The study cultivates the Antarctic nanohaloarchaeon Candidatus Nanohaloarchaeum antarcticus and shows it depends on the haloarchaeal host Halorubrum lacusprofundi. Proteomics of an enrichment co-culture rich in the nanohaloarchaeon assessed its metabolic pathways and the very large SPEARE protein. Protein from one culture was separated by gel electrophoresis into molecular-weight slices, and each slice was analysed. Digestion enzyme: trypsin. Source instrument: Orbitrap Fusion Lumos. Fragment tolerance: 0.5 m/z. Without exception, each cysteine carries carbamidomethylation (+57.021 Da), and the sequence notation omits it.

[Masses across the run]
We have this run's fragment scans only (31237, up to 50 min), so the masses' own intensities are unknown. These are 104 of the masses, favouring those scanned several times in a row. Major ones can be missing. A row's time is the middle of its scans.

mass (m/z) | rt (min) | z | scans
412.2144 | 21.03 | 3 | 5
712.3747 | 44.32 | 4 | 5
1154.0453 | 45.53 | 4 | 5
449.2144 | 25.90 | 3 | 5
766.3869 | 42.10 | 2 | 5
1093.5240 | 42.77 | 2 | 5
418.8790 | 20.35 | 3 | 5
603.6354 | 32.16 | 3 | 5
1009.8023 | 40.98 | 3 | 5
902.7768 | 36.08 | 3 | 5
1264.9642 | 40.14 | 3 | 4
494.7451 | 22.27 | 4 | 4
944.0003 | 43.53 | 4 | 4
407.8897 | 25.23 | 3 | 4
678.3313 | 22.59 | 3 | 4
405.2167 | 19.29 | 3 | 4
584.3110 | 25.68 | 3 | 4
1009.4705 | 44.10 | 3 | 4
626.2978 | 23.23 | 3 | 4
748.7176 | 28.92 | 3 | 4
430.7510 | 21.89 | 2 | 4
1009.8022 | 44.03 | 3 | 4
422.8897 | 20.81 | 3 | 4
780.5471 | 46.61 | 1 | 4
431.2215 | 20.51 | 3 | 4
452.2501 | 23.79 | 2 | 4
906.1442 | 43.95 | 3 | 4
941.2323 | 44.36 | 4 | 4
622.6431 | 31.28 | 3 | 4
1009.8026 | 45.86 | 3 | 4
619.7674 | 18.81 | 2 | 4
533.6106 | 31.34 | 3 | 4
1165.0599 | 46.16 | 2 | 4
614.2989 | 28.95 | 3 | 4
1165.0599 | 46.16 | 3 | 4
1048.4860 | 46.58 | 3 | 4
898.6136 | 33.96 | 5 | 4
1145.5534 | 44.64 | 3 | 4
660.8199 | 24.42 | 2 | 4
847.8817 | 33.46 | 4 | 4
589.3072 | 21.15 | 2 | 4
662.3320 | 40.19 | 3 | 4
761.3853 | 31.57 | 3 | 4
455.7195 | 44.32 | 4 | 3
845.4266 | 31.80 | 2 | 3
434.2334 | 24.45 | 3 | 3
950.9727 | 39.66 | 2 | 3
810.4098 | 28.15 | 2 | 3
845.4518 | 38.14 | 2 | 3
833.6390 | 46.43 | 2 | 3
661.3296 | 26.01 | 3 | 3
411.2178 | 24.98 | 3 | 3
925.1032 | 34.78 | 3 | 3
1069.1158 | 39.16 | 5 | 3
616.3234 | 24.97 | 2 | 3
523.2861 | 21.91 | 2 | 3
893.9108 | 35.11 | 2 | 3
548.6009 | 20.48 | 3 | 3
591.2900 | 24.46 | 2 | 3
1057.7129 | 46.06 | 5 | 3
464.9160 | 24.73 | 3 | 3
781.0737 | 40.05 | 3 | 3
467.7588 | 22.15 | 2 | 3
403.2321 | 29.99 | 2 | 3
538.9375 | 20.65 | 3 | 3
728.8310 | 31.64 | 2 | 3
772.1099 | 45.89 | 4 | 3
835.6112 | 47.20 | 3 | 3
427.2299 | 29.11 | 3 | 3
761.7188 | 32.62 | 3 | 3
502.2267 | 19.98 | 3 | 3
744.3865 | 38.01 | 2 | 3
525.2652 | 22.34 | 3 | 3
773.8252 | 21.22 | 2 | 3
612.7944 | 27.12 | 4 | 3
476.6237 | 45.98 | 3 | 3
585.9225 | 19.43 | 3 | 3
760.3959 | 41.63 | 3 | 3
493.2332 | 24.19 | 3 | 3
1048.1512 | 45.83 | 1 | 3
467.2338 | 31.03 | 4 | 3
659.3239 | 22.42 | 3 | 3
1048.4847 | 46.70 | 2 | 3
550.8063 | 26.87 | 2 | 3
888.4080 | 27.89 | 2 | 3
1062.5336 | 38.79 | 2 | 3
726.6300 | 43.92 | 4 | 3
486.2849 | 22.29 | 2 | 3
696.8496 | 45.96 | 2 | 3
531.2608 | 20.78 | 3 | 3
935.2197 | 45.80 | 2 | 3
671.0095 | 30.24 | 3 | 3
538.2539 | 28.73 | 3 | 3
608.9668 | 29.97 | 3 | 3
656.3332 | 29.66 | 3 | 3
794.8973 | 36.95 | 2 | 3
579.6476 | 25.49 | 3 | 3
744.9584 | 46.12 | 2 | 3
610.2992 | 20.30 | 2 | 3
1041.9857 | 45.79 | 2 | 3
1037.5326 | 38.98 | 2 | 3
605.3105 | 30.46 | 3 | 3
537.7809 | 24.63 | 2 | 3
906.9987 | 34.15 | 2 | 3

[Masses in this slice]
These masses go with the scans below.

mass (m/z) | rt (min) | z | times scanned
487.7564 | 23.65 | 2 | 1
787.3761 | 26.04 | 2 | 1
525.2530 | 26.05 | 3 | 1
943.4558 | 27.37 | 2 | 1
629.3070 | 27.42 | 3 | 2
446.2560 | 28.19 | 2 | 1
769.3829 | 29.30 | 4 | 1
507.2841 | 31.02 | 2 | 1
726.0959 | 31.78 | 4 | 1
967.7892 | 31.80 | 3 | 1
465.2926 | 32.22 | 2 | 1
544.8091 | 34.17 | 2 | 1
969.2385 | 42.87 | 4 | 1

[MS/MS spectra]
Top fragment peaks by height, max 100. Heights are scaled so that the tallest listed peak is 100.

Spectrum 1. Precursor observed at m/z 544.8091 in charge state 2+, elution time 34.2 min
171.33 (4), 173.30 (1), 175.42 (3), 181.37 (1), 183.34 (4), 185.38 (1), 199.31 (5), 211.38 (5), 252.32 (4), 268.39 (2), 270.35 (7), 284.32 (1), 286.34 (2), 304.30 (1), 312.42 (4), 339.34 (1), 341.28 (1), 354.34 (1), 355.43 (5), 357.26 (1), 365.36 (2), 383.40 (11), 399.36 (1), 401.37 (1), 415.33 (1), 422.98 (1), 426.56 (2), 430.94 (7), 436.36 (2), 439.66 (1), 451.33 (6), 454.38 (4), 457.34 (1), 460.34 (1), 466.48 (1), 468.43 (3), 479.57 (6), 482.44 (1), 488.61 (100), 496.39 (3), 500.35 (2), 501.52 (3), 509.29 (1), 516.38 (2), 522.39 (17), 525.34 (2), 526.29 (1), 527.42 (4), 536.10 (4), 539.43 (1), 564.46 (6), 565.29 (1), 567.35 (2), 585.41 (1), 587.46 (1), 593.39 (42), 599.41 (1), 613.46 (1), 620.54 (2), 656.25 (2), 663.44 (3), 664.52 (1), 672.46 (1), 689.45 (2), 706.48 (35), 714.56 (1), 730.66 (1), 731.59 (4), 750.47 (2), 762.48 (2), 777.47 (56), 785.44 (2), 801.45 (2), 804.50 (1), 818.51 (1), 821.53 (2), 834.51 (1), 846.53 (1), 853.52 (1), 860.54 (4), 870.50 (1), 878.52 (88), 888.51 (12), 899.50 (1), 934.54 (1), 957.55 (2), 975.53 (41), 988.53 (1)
Matched peaks:
451.33  y3
522.39  y4
593.39  y5
706.48  y6
777.47  y7
878.52  y8
975.53  y9
488.61  y9++
312.42  b3
383.40  b4
496.39  b5
689.45  y6-NH3
860.54  y8-H2O
183.34  a2
355.43  a4
468.43  a5
Candidate sequences:
- IPTALAAFER: 99%

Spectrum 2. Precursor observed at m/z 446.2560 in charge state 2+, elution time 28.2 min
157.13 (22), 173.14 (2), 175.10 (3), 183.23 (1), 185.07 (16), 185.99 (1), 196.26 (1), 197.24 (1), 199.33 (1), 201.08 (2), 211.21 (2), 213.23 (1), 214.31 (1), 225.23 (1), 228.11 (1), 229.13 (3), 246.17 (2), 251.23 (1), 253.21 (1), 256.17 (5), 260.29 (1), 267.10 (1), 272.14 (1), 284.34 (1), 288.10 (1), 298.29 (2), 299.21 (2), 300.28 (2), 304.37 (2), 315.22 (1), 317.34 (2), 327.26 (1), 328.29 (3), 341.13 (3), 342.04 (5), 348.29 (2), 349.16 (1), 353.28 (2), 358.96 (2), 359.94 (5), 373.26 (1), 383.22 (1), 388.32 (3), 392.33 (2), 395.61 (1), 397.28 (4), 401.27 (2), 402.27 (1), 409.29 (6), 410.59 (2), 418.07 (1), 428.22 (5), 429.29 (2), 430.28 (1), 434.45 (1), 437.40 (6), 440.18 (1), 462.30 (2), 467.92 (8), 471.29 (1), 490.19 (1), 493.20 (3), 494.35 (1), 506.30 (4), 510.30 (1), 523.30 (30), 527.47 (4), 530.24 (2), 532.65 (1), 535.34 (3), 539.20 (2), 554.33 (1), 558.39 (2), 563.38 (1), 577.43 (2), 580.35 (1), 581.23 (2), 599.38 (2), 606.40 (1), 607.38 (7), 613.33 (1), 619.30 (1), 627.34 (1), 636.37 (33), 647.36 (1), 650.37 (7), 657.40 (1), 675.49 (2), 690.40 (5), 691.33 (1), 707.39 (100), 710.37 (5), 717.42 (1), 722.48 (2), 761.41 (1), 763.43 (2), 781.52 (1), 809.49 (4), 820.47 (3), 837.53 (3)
Matched peaks:
175.10  y1
246.17  y2
409.29  y3
523.30  y4
636.37  y5
707.39  y6
820.47  y7
185.07  b2
256.17  b3
229.13  y2-NH3
506.30  y4-NH3
690.40  y6-NH3
157.13  a2 or y1-H2O
437.40  precursor-H2O++
691.33  y6-NH3 M+1
Candidate sequences:
- ALALNYAR: 99%

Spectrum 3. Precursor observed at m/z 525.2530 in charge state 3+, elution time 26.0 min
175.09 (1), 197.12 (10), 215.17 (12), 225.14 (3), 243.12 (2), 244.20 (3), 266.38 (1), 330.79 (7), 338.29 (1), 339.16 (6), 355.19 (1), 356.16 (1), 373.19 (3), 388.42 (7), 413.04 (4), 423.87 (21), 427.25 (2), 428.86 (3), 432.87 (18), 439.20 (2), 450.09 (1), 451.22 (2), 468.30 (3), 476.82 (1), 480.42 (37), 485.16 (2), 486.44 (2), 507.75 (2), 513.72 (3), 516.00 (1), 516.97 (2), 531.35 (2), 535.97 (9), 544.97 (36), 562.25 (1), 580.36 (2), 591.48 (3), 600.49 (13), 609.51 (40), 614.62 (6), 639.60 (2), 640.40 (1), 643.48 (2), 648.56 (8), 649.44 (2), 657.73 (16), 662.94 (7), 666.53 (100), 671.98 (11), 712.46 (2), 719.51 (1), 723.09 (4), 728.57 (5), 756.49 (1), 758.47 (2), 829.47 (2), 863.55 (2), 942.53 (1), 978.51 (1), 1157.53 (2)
Matched peaks:
531.35  y4
330.79  y5++
388.42  y6++
423.87  y7++
480.42  y8++
544.97  y9++
609.51  y10++
666.53  y11++
723.09  y12++
243.12  b2
486.44  b4
728.57  b6
829.47  y7-NH3
535.97  y9-H2O++
600.49  y10-H2O++
225.14  b2-H2O
339.16  b3-H2O
468.30  b4-H2O
215.17  a2
657.73  y11-H2O++ or y11-NH3++
Candidate sequences:
- EINEELADEARER: 99%

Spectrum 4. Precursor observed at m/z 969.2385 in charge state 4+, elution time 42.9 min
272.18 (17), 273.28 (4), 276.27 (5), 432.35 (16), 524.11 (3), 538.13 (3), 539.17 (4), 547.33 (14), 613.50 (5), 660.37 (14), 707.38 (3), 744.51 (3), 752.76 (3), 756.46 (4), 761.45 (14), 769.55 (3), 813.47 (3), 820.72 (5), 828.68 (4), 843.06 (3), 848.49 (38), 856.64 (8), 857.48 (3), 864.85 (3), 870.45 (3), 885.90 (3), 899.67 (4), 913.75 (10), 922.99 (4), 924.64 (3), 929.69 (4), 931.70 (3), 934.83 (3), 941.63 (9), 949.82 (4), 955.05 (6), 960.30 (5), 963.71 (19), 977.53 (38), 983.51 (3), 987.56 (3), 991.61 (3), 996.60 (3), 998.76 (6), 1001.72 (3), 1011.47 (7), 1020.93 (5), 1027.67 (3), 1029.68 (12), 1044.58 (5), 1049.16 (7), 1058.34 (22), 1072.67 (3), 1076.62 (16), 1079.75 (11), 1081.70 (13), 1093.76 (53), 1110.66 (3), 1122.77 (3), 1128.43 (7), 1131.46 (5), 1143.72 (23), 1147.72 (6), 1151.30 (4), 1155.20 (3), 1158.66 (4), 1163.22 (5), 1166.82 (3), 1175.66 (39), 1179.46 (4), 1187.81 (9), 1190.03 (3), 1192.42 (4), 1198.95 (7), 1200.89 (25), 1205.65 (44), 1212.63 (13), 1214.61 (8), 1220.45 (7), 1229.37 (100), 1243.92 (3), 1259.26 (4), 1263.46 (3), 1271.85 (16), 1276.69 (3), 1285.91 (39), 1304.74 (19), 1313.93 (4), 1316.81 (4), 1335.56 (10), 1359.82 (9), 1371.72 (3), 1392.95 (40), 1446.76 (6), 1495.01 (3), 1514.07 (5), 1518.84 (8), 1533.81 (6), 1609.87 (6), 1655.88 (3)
Matched peaks:
276.27  y2
432.35  y4
547.33  y5
660.37  y6
761.45  y7
848.49  y8
977.53  y9
1205.65  y11
1304.74  y12
1081.70  y21++
1076.62  b9
1175.66  b10
1518.84  b13
1655.88  b14
913.75  b16++
1029.68  b18++
1058.34  b19++
1093.76  b20++
1200.89  b22++
1229.37  b23++
1285.91  b24++
1335.56  b25++
1392.95  b26++
1158.66  b10-NH3
963.71  b8 or b17++
Candidate sequences:
- ISTNDRYLIVPMDHGLTMGAVDGLVDIESTIDGVTR: 99%

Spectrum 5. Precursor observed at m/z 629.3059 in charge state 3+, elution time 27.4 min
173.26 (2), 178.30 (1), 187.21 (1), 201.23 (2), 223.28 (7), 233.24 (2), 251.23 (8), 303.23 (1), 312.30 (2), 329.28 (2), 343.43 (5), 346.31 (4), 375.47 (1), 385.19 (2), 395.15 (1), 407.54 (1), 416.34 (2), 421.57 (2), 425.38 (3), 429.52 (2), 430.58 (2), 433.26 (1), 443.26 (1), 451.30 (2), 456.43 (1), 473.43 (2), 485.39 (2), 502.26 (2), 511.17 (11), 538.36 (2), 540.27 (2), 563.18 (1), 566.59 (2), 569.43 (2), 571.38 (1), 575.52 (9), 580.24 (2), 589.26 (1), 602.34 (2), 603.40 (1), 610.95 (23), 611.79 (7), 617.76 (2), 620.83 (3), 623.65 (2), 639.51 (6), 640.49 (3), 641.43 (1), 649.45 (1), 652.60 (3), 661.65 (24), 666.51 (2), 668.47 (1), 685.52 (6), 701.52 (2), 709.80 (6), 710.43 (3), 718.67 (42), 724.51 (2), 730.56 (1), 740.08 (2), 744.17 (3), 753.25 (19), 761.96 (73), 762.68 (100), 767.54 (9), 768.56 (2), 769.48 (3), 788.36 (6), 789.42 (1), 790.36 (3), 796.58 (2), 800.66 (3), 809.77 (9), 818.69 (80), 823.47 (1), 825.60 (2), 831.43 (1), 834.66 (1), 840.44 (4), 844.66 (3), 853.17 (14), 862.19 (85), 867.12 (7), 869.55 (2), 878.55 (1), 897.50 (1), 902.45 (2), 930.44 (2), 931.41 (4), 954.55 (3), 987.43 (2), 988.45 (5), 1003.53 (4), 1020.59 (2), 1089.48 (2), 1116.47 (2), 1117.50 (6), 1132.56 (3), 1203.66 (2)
Matched peaks:
685.52  y6
429.52  y8++
511.17  y9++
575.52  y10++
610.95  y11++
661.65  y12++
718.67  y13++
761.96  y14++
818.69  y15++
862.19  y16++
251.23  b2
840.44  y8-NH3
1003.53  y9-NH3
1132.56  y10-NH3
853.17  y16-H2O++
753.25  y14-H2O++ or y14-NH3++
809.77  y15-H2O++ or y15-NH3++
Candidate sequences:
- YSISNTAEYGDVTRGPR: 99%

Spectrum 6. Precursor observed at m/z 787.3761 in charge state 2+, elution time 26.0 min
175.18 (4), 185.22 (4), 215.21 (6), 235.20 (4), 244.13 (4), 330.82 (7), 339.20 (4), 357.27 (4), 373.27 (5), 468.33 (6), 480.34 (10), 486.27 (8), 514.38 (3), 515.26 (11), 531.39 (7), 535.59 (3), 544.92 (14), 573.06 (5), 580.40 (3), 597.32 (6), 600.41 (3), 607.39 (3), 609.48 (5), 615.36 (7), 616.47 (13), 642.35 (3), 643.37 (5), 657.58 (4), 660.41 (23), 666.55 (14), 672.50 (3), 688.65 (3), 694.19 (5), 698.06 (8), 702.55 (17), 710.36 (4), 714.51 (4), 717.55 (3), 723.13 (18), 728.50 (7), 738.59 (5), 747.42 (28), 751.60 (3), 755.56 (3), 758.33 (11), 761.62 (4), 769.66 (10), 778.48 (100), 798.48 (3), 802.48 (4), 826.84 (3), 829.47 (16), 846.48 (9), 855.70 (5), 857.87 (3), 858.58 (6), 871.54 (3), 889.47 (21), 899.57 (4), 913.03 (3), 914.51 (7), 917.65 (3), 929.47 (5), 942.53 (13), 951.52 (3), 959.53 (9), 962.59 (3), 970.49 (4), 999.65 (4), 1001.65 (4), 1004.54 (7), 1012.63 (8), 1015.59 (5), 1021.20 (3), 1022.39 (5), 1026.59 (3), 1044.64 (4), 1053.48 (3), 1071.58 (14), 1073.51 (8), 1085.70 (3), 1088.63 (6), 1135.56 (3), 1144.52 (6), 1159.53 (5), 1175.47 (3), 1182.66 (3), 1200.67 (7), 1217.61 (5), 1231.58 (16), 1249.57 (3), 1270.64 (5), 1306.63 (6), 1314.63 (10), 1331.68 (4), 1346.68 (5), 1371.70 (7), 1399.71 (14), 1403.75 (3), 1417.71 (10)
Same neutral mass as scan 3, in a different charge state and at about the same time. The peaks in common include that scan's b4, b6, y4, y8++, y9++, y11++ and y12++.
Matched peaks:
175.18  y1
531.39  y4
660.41  y5
846.48  y7
959.53  y8
480.34  y8++
1088.63  y9
544.92  y9++
1217.61  y10
1331.68  y11
666.55  y11++
723.13  y12++
357.27  b3
486.27  b4
615.36  b5
728.50  b6
914.51  b8
1270.64  b11
1399.71  b12
514.38  y4-NH3
642.35  y5-H2O
643.37  y5-NH3
758.33  y6-NH3
829.47  y7-NH3
942.53  y8-NH3
1071.58  y9-NH3
1200.67  y10-NH3
1314.63  y11-NH3
339.20  b3-H2O
468.33  b4-H2O
597.32  b5-H2O
710.36  b6-H2O
1026.59  b9-NH3
215.21  a2
778.48  precursor-H2O++
Candidate sequences:
- EINEELADEARER: 99%

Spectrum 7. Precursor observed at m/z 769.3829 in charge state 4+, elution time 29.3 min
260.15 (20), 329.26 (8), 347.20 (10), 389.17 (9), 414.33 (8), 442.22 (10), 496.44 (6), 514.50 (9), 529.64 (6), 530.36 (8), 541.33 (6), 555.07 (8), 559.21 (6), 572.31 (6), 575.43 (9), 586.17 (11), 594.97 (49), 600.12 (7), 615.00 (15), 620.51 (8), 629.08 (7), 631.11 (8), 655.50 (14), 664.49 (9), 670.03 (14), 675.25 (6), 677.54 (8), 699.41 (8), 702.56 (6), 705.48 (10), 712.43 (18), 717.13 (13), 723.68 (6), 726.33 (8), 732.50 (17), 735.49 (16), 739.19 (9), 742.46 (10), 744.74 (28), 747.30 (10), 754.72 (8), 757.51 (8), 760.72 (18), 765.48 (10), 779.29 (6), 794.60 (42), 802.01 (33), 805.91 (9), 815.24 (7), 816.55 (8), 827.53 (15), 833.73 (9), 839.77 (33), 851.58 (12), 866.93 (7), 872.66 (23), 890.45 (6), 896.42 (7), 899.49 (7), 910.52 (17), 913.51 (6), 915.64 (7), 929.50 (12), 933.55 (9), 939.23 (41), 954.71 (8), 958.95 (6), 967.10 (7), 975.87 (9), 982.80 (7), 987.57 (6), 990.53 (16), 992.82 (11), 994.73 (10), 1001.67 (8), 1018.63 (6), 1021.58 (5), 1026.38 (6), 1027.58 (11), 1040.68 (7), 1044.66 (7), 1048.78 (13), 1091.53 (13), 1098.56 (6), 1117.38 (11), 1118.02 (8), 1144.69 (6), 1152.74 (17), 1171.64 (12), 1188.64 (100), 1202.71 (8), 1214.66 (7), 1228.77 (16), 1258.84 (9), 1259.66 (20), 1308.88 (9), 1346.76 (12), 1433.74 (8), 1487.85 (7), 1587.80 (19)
Matched peaks:
389.17  y3
575.43  y5
712.43  y6
827.53  y7
414.33  y7++
990.53  y8
1091.53  y9
1188.64  y10
594.97  y10++
1259.66  y11
1346.76  y12
1433.74  y13
1587.80  y15
794.60  y15++
851.58  y16++
1048.78  y20++
1117.38  y21++
1152.74  y22++
802.01  y23+++
1258.84  y24++
839.77  y24+++
872.66  y25+++
910.52  y26+++
939.23  y27+++
260.15  b2
347.20  b3
559.21  b5
1487.85  b14
992.82  b20++
1171.64  y10-NH3
329.26  b3-H2O
442.22  b4-H2O
541.33  b5-H2O
655.50  b6-NH3
1018.63  b10-H2O
735.49  b14-H2O++
Candidate sequences:
- MQSLVIVAHGSHLNPGSSAPTYDHADTIR: 99%

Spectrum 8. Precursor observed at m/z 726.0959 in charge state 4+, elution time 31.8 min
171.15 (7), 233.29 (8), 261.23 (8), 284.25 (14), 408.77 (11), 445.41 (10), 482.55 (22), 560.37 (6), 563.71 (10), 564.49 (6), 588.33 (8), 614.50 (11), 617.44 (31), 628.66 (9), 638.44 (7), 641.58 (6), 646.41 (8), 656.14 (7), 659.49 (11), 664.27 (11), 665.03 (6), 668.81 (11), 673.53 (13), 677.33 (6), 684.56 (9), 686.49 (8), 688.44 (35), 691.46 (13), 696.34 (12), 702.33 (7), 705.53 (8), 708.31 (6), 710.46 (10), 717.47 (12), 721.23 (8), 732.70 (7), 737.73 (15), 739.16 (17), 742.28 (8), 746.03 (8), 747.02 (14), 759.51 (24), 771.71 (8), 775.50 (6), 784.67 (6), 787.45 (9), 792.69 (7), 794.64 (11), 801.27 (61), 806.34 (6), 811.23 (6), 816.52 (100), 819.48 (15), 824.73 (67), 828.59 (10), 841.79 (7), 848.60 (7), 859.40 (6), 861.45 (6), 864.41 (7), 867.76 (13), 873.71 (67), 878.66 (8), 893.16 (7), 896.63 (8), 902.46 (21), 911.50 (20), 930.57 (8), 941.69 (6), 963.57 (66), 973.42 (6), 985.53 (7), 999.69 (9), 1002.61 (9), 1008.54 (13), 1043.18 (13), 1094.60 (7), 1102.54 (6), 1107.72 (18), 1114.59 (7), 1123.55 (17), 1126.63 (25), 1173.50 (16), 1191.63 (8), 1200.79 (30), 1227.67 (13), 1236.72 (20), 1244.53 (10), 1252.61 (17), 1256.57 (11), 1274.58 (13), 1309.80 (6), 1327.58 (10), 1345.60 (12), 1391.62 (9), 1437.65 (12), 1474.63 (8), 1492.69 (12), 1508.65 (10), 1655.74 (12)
Matched peaks:
445.41  y4
560.37  y5
617.44  y6
759.51  y8
816.52  y9
408.77  y9++
963.57  y10
482.55  y10++
1126.63  y11
1227.67  y12
614.50  y12++
999.69  y19++
1043.18  y20++
1200.79  y23++
824.73  y24+++
1309.80  y25++
873.71  y25+++
911.50  y26+++
171.15  b2
284.25  b3
1474.63  b14
705.53  y14-H2O++
1191.63  y23-H2O++
688.44  y7 or b7
1107.72  y21++ or b21++
Candidate sequences:
- GIIFAGEESSRPDDEATYFGAAGDAAKR: 99%

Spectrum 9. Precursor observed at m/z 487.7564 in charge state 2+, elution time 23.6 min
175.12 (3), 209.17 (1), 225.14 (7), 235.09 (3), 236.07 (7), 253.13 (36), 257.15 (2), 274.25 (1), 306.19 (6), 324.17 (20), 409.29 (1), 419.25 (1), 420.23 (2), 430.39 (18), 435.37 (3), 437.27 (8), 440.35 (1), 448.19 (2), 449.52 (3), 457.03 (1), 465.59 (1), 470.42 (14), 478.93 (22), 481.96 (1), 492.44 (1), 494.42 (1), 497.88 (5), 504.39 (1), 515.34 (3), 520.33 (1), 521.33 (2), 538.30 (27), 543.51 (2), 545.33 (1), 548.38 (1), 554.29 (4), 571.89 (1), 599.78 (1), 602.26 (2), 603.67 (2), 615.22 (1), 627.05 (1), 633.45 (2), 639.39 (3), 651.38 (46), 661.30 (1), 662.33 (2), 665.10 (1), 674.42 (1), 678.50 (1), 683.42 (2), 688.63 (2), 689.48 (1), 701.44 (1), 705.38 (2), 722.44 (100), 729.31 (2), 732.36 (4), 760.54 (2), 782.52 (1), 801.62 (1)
Matched peaks:
175.12  y1
651.38  y5
722.44  y6
430.39  y7++
253.13  b2
324.17  b3
521.33  y4-NH3
235.09  b2-H2O
236.07  b2-NH3
306.19  b3-H2O
225.14  a2
538.30  y4 or b5
478.93  precursor-H2O++
Candidate sequences:
- DHAITYVR: 99%

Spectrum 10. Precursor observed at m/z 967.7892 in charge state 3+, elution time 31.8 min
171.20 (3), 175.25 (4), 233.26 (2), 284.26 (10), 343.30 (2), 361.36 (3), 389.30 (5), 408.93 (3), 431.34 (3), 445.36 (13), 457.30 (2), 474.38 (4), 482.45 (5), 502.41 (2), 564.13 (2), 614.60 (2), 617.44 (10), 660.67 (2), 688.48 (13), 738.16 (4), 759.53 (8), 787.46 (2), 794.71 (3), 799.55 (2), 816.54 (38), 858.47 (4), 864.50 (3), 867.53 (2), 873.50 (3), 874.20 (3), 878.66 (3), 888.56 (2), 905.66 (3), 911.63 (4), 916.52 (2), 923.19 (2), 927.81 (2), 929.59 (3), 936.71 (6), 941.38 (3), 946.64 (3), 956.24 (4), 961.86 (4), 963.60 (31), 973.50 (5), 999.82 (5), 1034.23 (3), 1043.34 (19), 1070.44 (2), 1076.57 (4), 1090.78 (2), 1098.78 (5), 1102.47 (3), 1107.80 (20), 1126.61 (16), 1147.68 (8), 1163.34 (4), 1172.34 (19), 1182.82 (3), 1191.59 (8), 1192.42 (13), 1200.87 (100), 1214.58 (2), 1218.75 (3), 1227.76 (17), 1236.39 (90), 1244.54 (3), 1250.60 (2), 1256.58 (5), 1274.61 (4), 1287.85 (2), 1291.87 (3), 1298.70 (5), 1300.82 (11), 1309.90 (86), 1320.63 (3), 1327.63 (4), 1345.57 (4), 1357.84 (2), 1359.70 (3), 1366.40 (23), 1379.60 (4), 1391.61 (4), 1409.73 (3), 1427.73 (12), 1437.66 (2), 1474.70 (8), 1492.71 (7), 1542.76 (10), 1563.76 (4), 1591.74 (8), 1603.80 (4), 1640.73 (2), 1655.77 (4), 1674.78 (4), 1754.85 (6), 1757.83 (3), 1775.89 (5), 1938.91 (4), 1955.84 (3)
The same neutral mass as scan 8, in a different charge state and at about the same time. The peaks in common include scan 8's y9++, y10, y10++, y11, y19++, y20++, y23++ and y25++.
Matched peaks:
175.25  y1
445.36  y4
617.44  y6
759.53  y8
816.54  y9
408.93  y9++
963.60  y10
482.45  y10++
1126.61  y11
1298.70  y13
1427.73  y14
1542.76  y15
1754.85  y17
956.24  y18++
999.82  y19++
1043.34  y20++
1172.34  y22++
1200.87  y23++
1236.39  y24++
1309.90  y25++
1366.40  y26++
171.20  b2
284.26  b3
431.34  b4
502.41  b5
1147.68  b11
1359.70  b13
1474.70  b14
1603.80  b15
1674.78  b16
1775.89  b17
888.56  b17++
1938.91  b18
1191.59  y23-H2O++
1192.42  y23-NH3++
474.38  a5
688.48  y7 or b7
1107.80  y21++ or b21++
Candidate sequences:
- GIIFAGEESSRPDDEATYFGAAGDAAKR: 99%

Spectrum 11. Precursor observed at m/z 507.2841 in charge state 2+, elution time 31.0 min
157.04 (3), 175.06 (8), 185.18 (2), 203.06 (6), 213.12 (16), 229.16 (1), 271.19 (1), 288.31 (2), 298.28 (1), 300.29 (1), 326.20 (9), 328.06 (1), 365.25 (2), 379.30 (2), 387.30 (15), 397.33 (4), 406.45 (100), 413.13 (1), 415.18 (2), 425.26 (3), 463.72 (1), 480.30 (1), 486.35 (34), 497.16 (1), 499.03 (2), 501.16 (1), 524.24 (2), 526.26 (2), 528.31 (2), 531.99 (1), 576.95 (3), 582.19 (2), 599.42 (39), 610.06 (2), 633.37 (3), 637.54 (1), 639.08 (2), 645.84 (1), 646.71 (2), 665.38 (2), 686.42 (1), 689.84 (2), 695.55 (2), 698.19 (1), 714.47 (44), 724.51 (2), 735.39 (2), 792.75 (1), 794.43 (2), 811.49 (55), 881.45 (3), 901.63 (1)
Matched peaks:
288.31  y2
387.30  y3
486.35  y4
599.42  y5
714.47  y6
811.49  y7
406.45  y7++
203.06  b2
528.31  b5
157.04  y1-H2O
185.18  b2-H2O
Candidate sequences:
- SDPDIVVLR: 99%

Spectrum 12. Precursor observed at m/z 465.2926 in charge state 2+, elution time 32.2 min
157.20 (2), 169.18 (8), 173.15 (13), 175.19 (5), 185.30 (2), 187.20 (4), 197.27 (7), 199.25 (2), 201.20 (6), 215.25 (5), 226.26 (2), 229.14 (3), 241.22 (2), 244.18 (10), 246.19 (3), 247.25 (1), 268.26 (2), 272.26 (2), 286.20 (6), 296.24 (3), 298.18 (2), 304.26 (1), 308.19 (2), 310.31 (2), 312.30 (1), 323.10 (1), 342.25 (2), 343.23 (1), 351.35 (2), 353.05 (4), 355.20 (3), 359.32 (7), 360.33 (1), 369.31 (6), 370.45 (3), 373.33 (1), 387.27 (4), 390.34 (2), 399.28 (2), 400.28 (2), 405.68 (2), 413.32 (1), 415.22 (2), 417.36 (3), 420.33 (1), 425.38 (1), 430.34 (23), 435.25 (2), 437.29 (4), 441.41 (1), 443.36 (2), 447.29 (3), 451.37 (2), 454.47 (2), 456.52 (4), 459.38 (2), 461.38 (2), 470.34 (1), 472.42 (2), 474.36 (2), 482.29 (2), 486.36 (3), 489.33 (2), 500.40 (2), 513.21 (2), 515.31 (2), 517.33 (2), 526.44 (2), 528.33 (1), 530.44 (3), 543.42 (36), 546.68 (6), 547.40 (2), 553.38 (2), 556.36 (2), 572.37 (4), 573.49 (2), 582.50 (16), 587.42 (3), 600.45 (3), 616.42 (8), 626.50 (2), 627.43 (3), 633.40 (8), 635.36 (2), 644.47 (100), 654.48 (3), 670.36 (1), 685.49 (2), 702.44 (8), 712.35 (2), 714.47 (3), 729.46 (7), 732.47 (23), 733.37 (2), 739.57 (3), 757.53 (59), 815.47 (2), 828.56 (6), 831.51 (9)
Matched peaks:
175.19  y1
246.19  y2
359.32  y3
430.34  y4
543.42  y5
644.47  y6
757.53  y7
828.56  y8
173.15  b2
286.20  b3
387.27  b4
229.14  y2-NH3
342.25  y3-NH3
627.43  y6-NH3
739.57  y7-H2O
369.31  b4-H2O
360.33  y3 M+1
Candidate sequences:
- TAITLALAR: 99%

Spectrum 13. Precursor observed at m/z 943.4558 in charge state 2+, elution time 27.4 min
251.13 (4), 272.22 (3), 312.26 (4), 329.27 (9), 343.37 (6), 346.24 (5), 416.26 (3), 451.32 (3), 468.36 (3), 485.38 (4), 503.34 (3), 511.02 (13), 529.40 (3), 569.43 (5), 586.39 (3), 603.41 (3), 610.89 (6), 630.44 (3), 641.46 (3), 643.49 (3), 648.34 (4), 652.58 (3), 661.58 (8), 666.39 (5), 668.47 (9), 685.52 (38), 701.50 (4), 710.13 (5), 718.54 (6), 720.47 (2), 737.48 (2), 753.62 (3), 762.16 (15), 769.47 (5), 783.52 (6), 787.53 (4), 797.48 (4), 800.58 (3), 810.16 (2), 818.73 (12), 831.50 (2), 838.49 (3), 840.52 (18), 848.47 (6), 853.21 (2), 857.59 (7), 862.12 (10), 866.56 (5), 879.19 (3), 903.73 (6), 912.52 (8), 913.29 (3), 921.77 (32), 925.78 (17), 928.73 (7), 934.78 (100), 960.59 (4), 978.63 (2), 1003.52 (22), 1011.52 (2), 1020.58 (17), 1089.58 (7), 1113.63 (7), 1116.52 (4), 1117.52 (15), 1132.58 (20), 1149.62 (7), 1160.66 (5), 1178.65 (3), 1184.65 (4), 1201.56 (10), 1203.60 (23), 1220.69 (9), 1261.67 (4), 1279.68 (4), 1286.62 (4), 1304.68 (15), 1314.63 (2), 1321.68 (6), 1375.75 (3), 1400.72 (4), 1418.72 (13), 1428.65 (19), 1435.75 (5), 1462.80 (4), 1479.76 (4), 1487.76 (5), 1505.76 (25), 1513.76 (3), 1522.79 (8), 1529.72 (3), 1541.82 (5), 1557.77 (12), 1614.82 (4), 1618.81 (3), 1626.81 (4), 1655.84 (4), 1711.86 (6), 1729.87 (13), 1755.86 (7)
Same neutral mass as scan 5, in a different charge state and at about the same time. Shared peaks include that scan's b2, y6, y9++, y11++, y13++, y14++, y15++ and y16++.
Matched peaks:
272.22  y2
329.27  y3
485.38  y4
586.39  y5
685.52  y6
800.58  y7
857.59  y8
1020.58  y9
511.02  y9++
1149.62  y10
1220.69  y11
610.89  y11++
1321.68  y12
1435.75  y13
718.54  y13++
1522.79  y14
762.16  y14++
818.73  y15++
862.12  y16++
251.13  b2
451.32  b4
666.39  b6
737.48  b7
866.56  b8
1201.56  b11
1557.77  b14
1614.82  b15
1711.86  b16
312.26  y3-NH3
468.36  y4-NH3
569.43  y5-NH3
668.47  y6-NH3
783.52  y7-NH3
840.52  y8-NH3
1003.52  y9-NH3
1132.58  y10-NH3
1203.60  y11-NH3
1304.68  y12-NH3
1418.72  y13-NH3
1505.76  y14-NH3
1618.81  y15-NH3
346.24  b3-H2O
648.34  b6-H2O
720.47  b7-NH3
848.47  b8-H2O
1011.52  b9-H2O
838.49  a8
934.78  precursor-H2O++
Candidate sequences:
- YSISNTAEYGDVTRGPR: 99%

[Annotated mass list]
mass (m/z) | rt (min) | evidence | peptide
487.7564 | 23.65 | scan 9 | DHAITYVR
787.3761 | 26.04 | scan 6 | EINEELADEARER
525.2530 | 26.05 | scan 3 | EINEELADEARER
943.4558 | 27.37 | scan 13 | YSISNTAEYGDVTRGPR
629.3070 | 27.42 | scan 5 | YSISNTAEYGDVTRGPR
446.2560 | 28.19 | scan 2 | ALALNYAR
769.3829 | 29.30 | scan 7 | MQSLVIVAHGSHLNPGSSAPTYDHADTIR
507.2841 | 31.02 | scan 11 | SDPDIVVLR
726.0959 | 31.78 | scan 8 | GIIFAGEESSRPDDEATYFGAAGDAAKR
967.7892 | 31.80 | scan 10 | GIIFAGEESSRPDDEATYFGAAGDAAKR
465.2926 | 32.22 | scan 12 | TAITLALAR
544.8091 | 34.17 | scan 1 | IPTALAAFER
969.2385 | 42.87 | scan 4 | ISTNDRYLIVPMDHGLTMGAVDGLVDIESTIDGVTR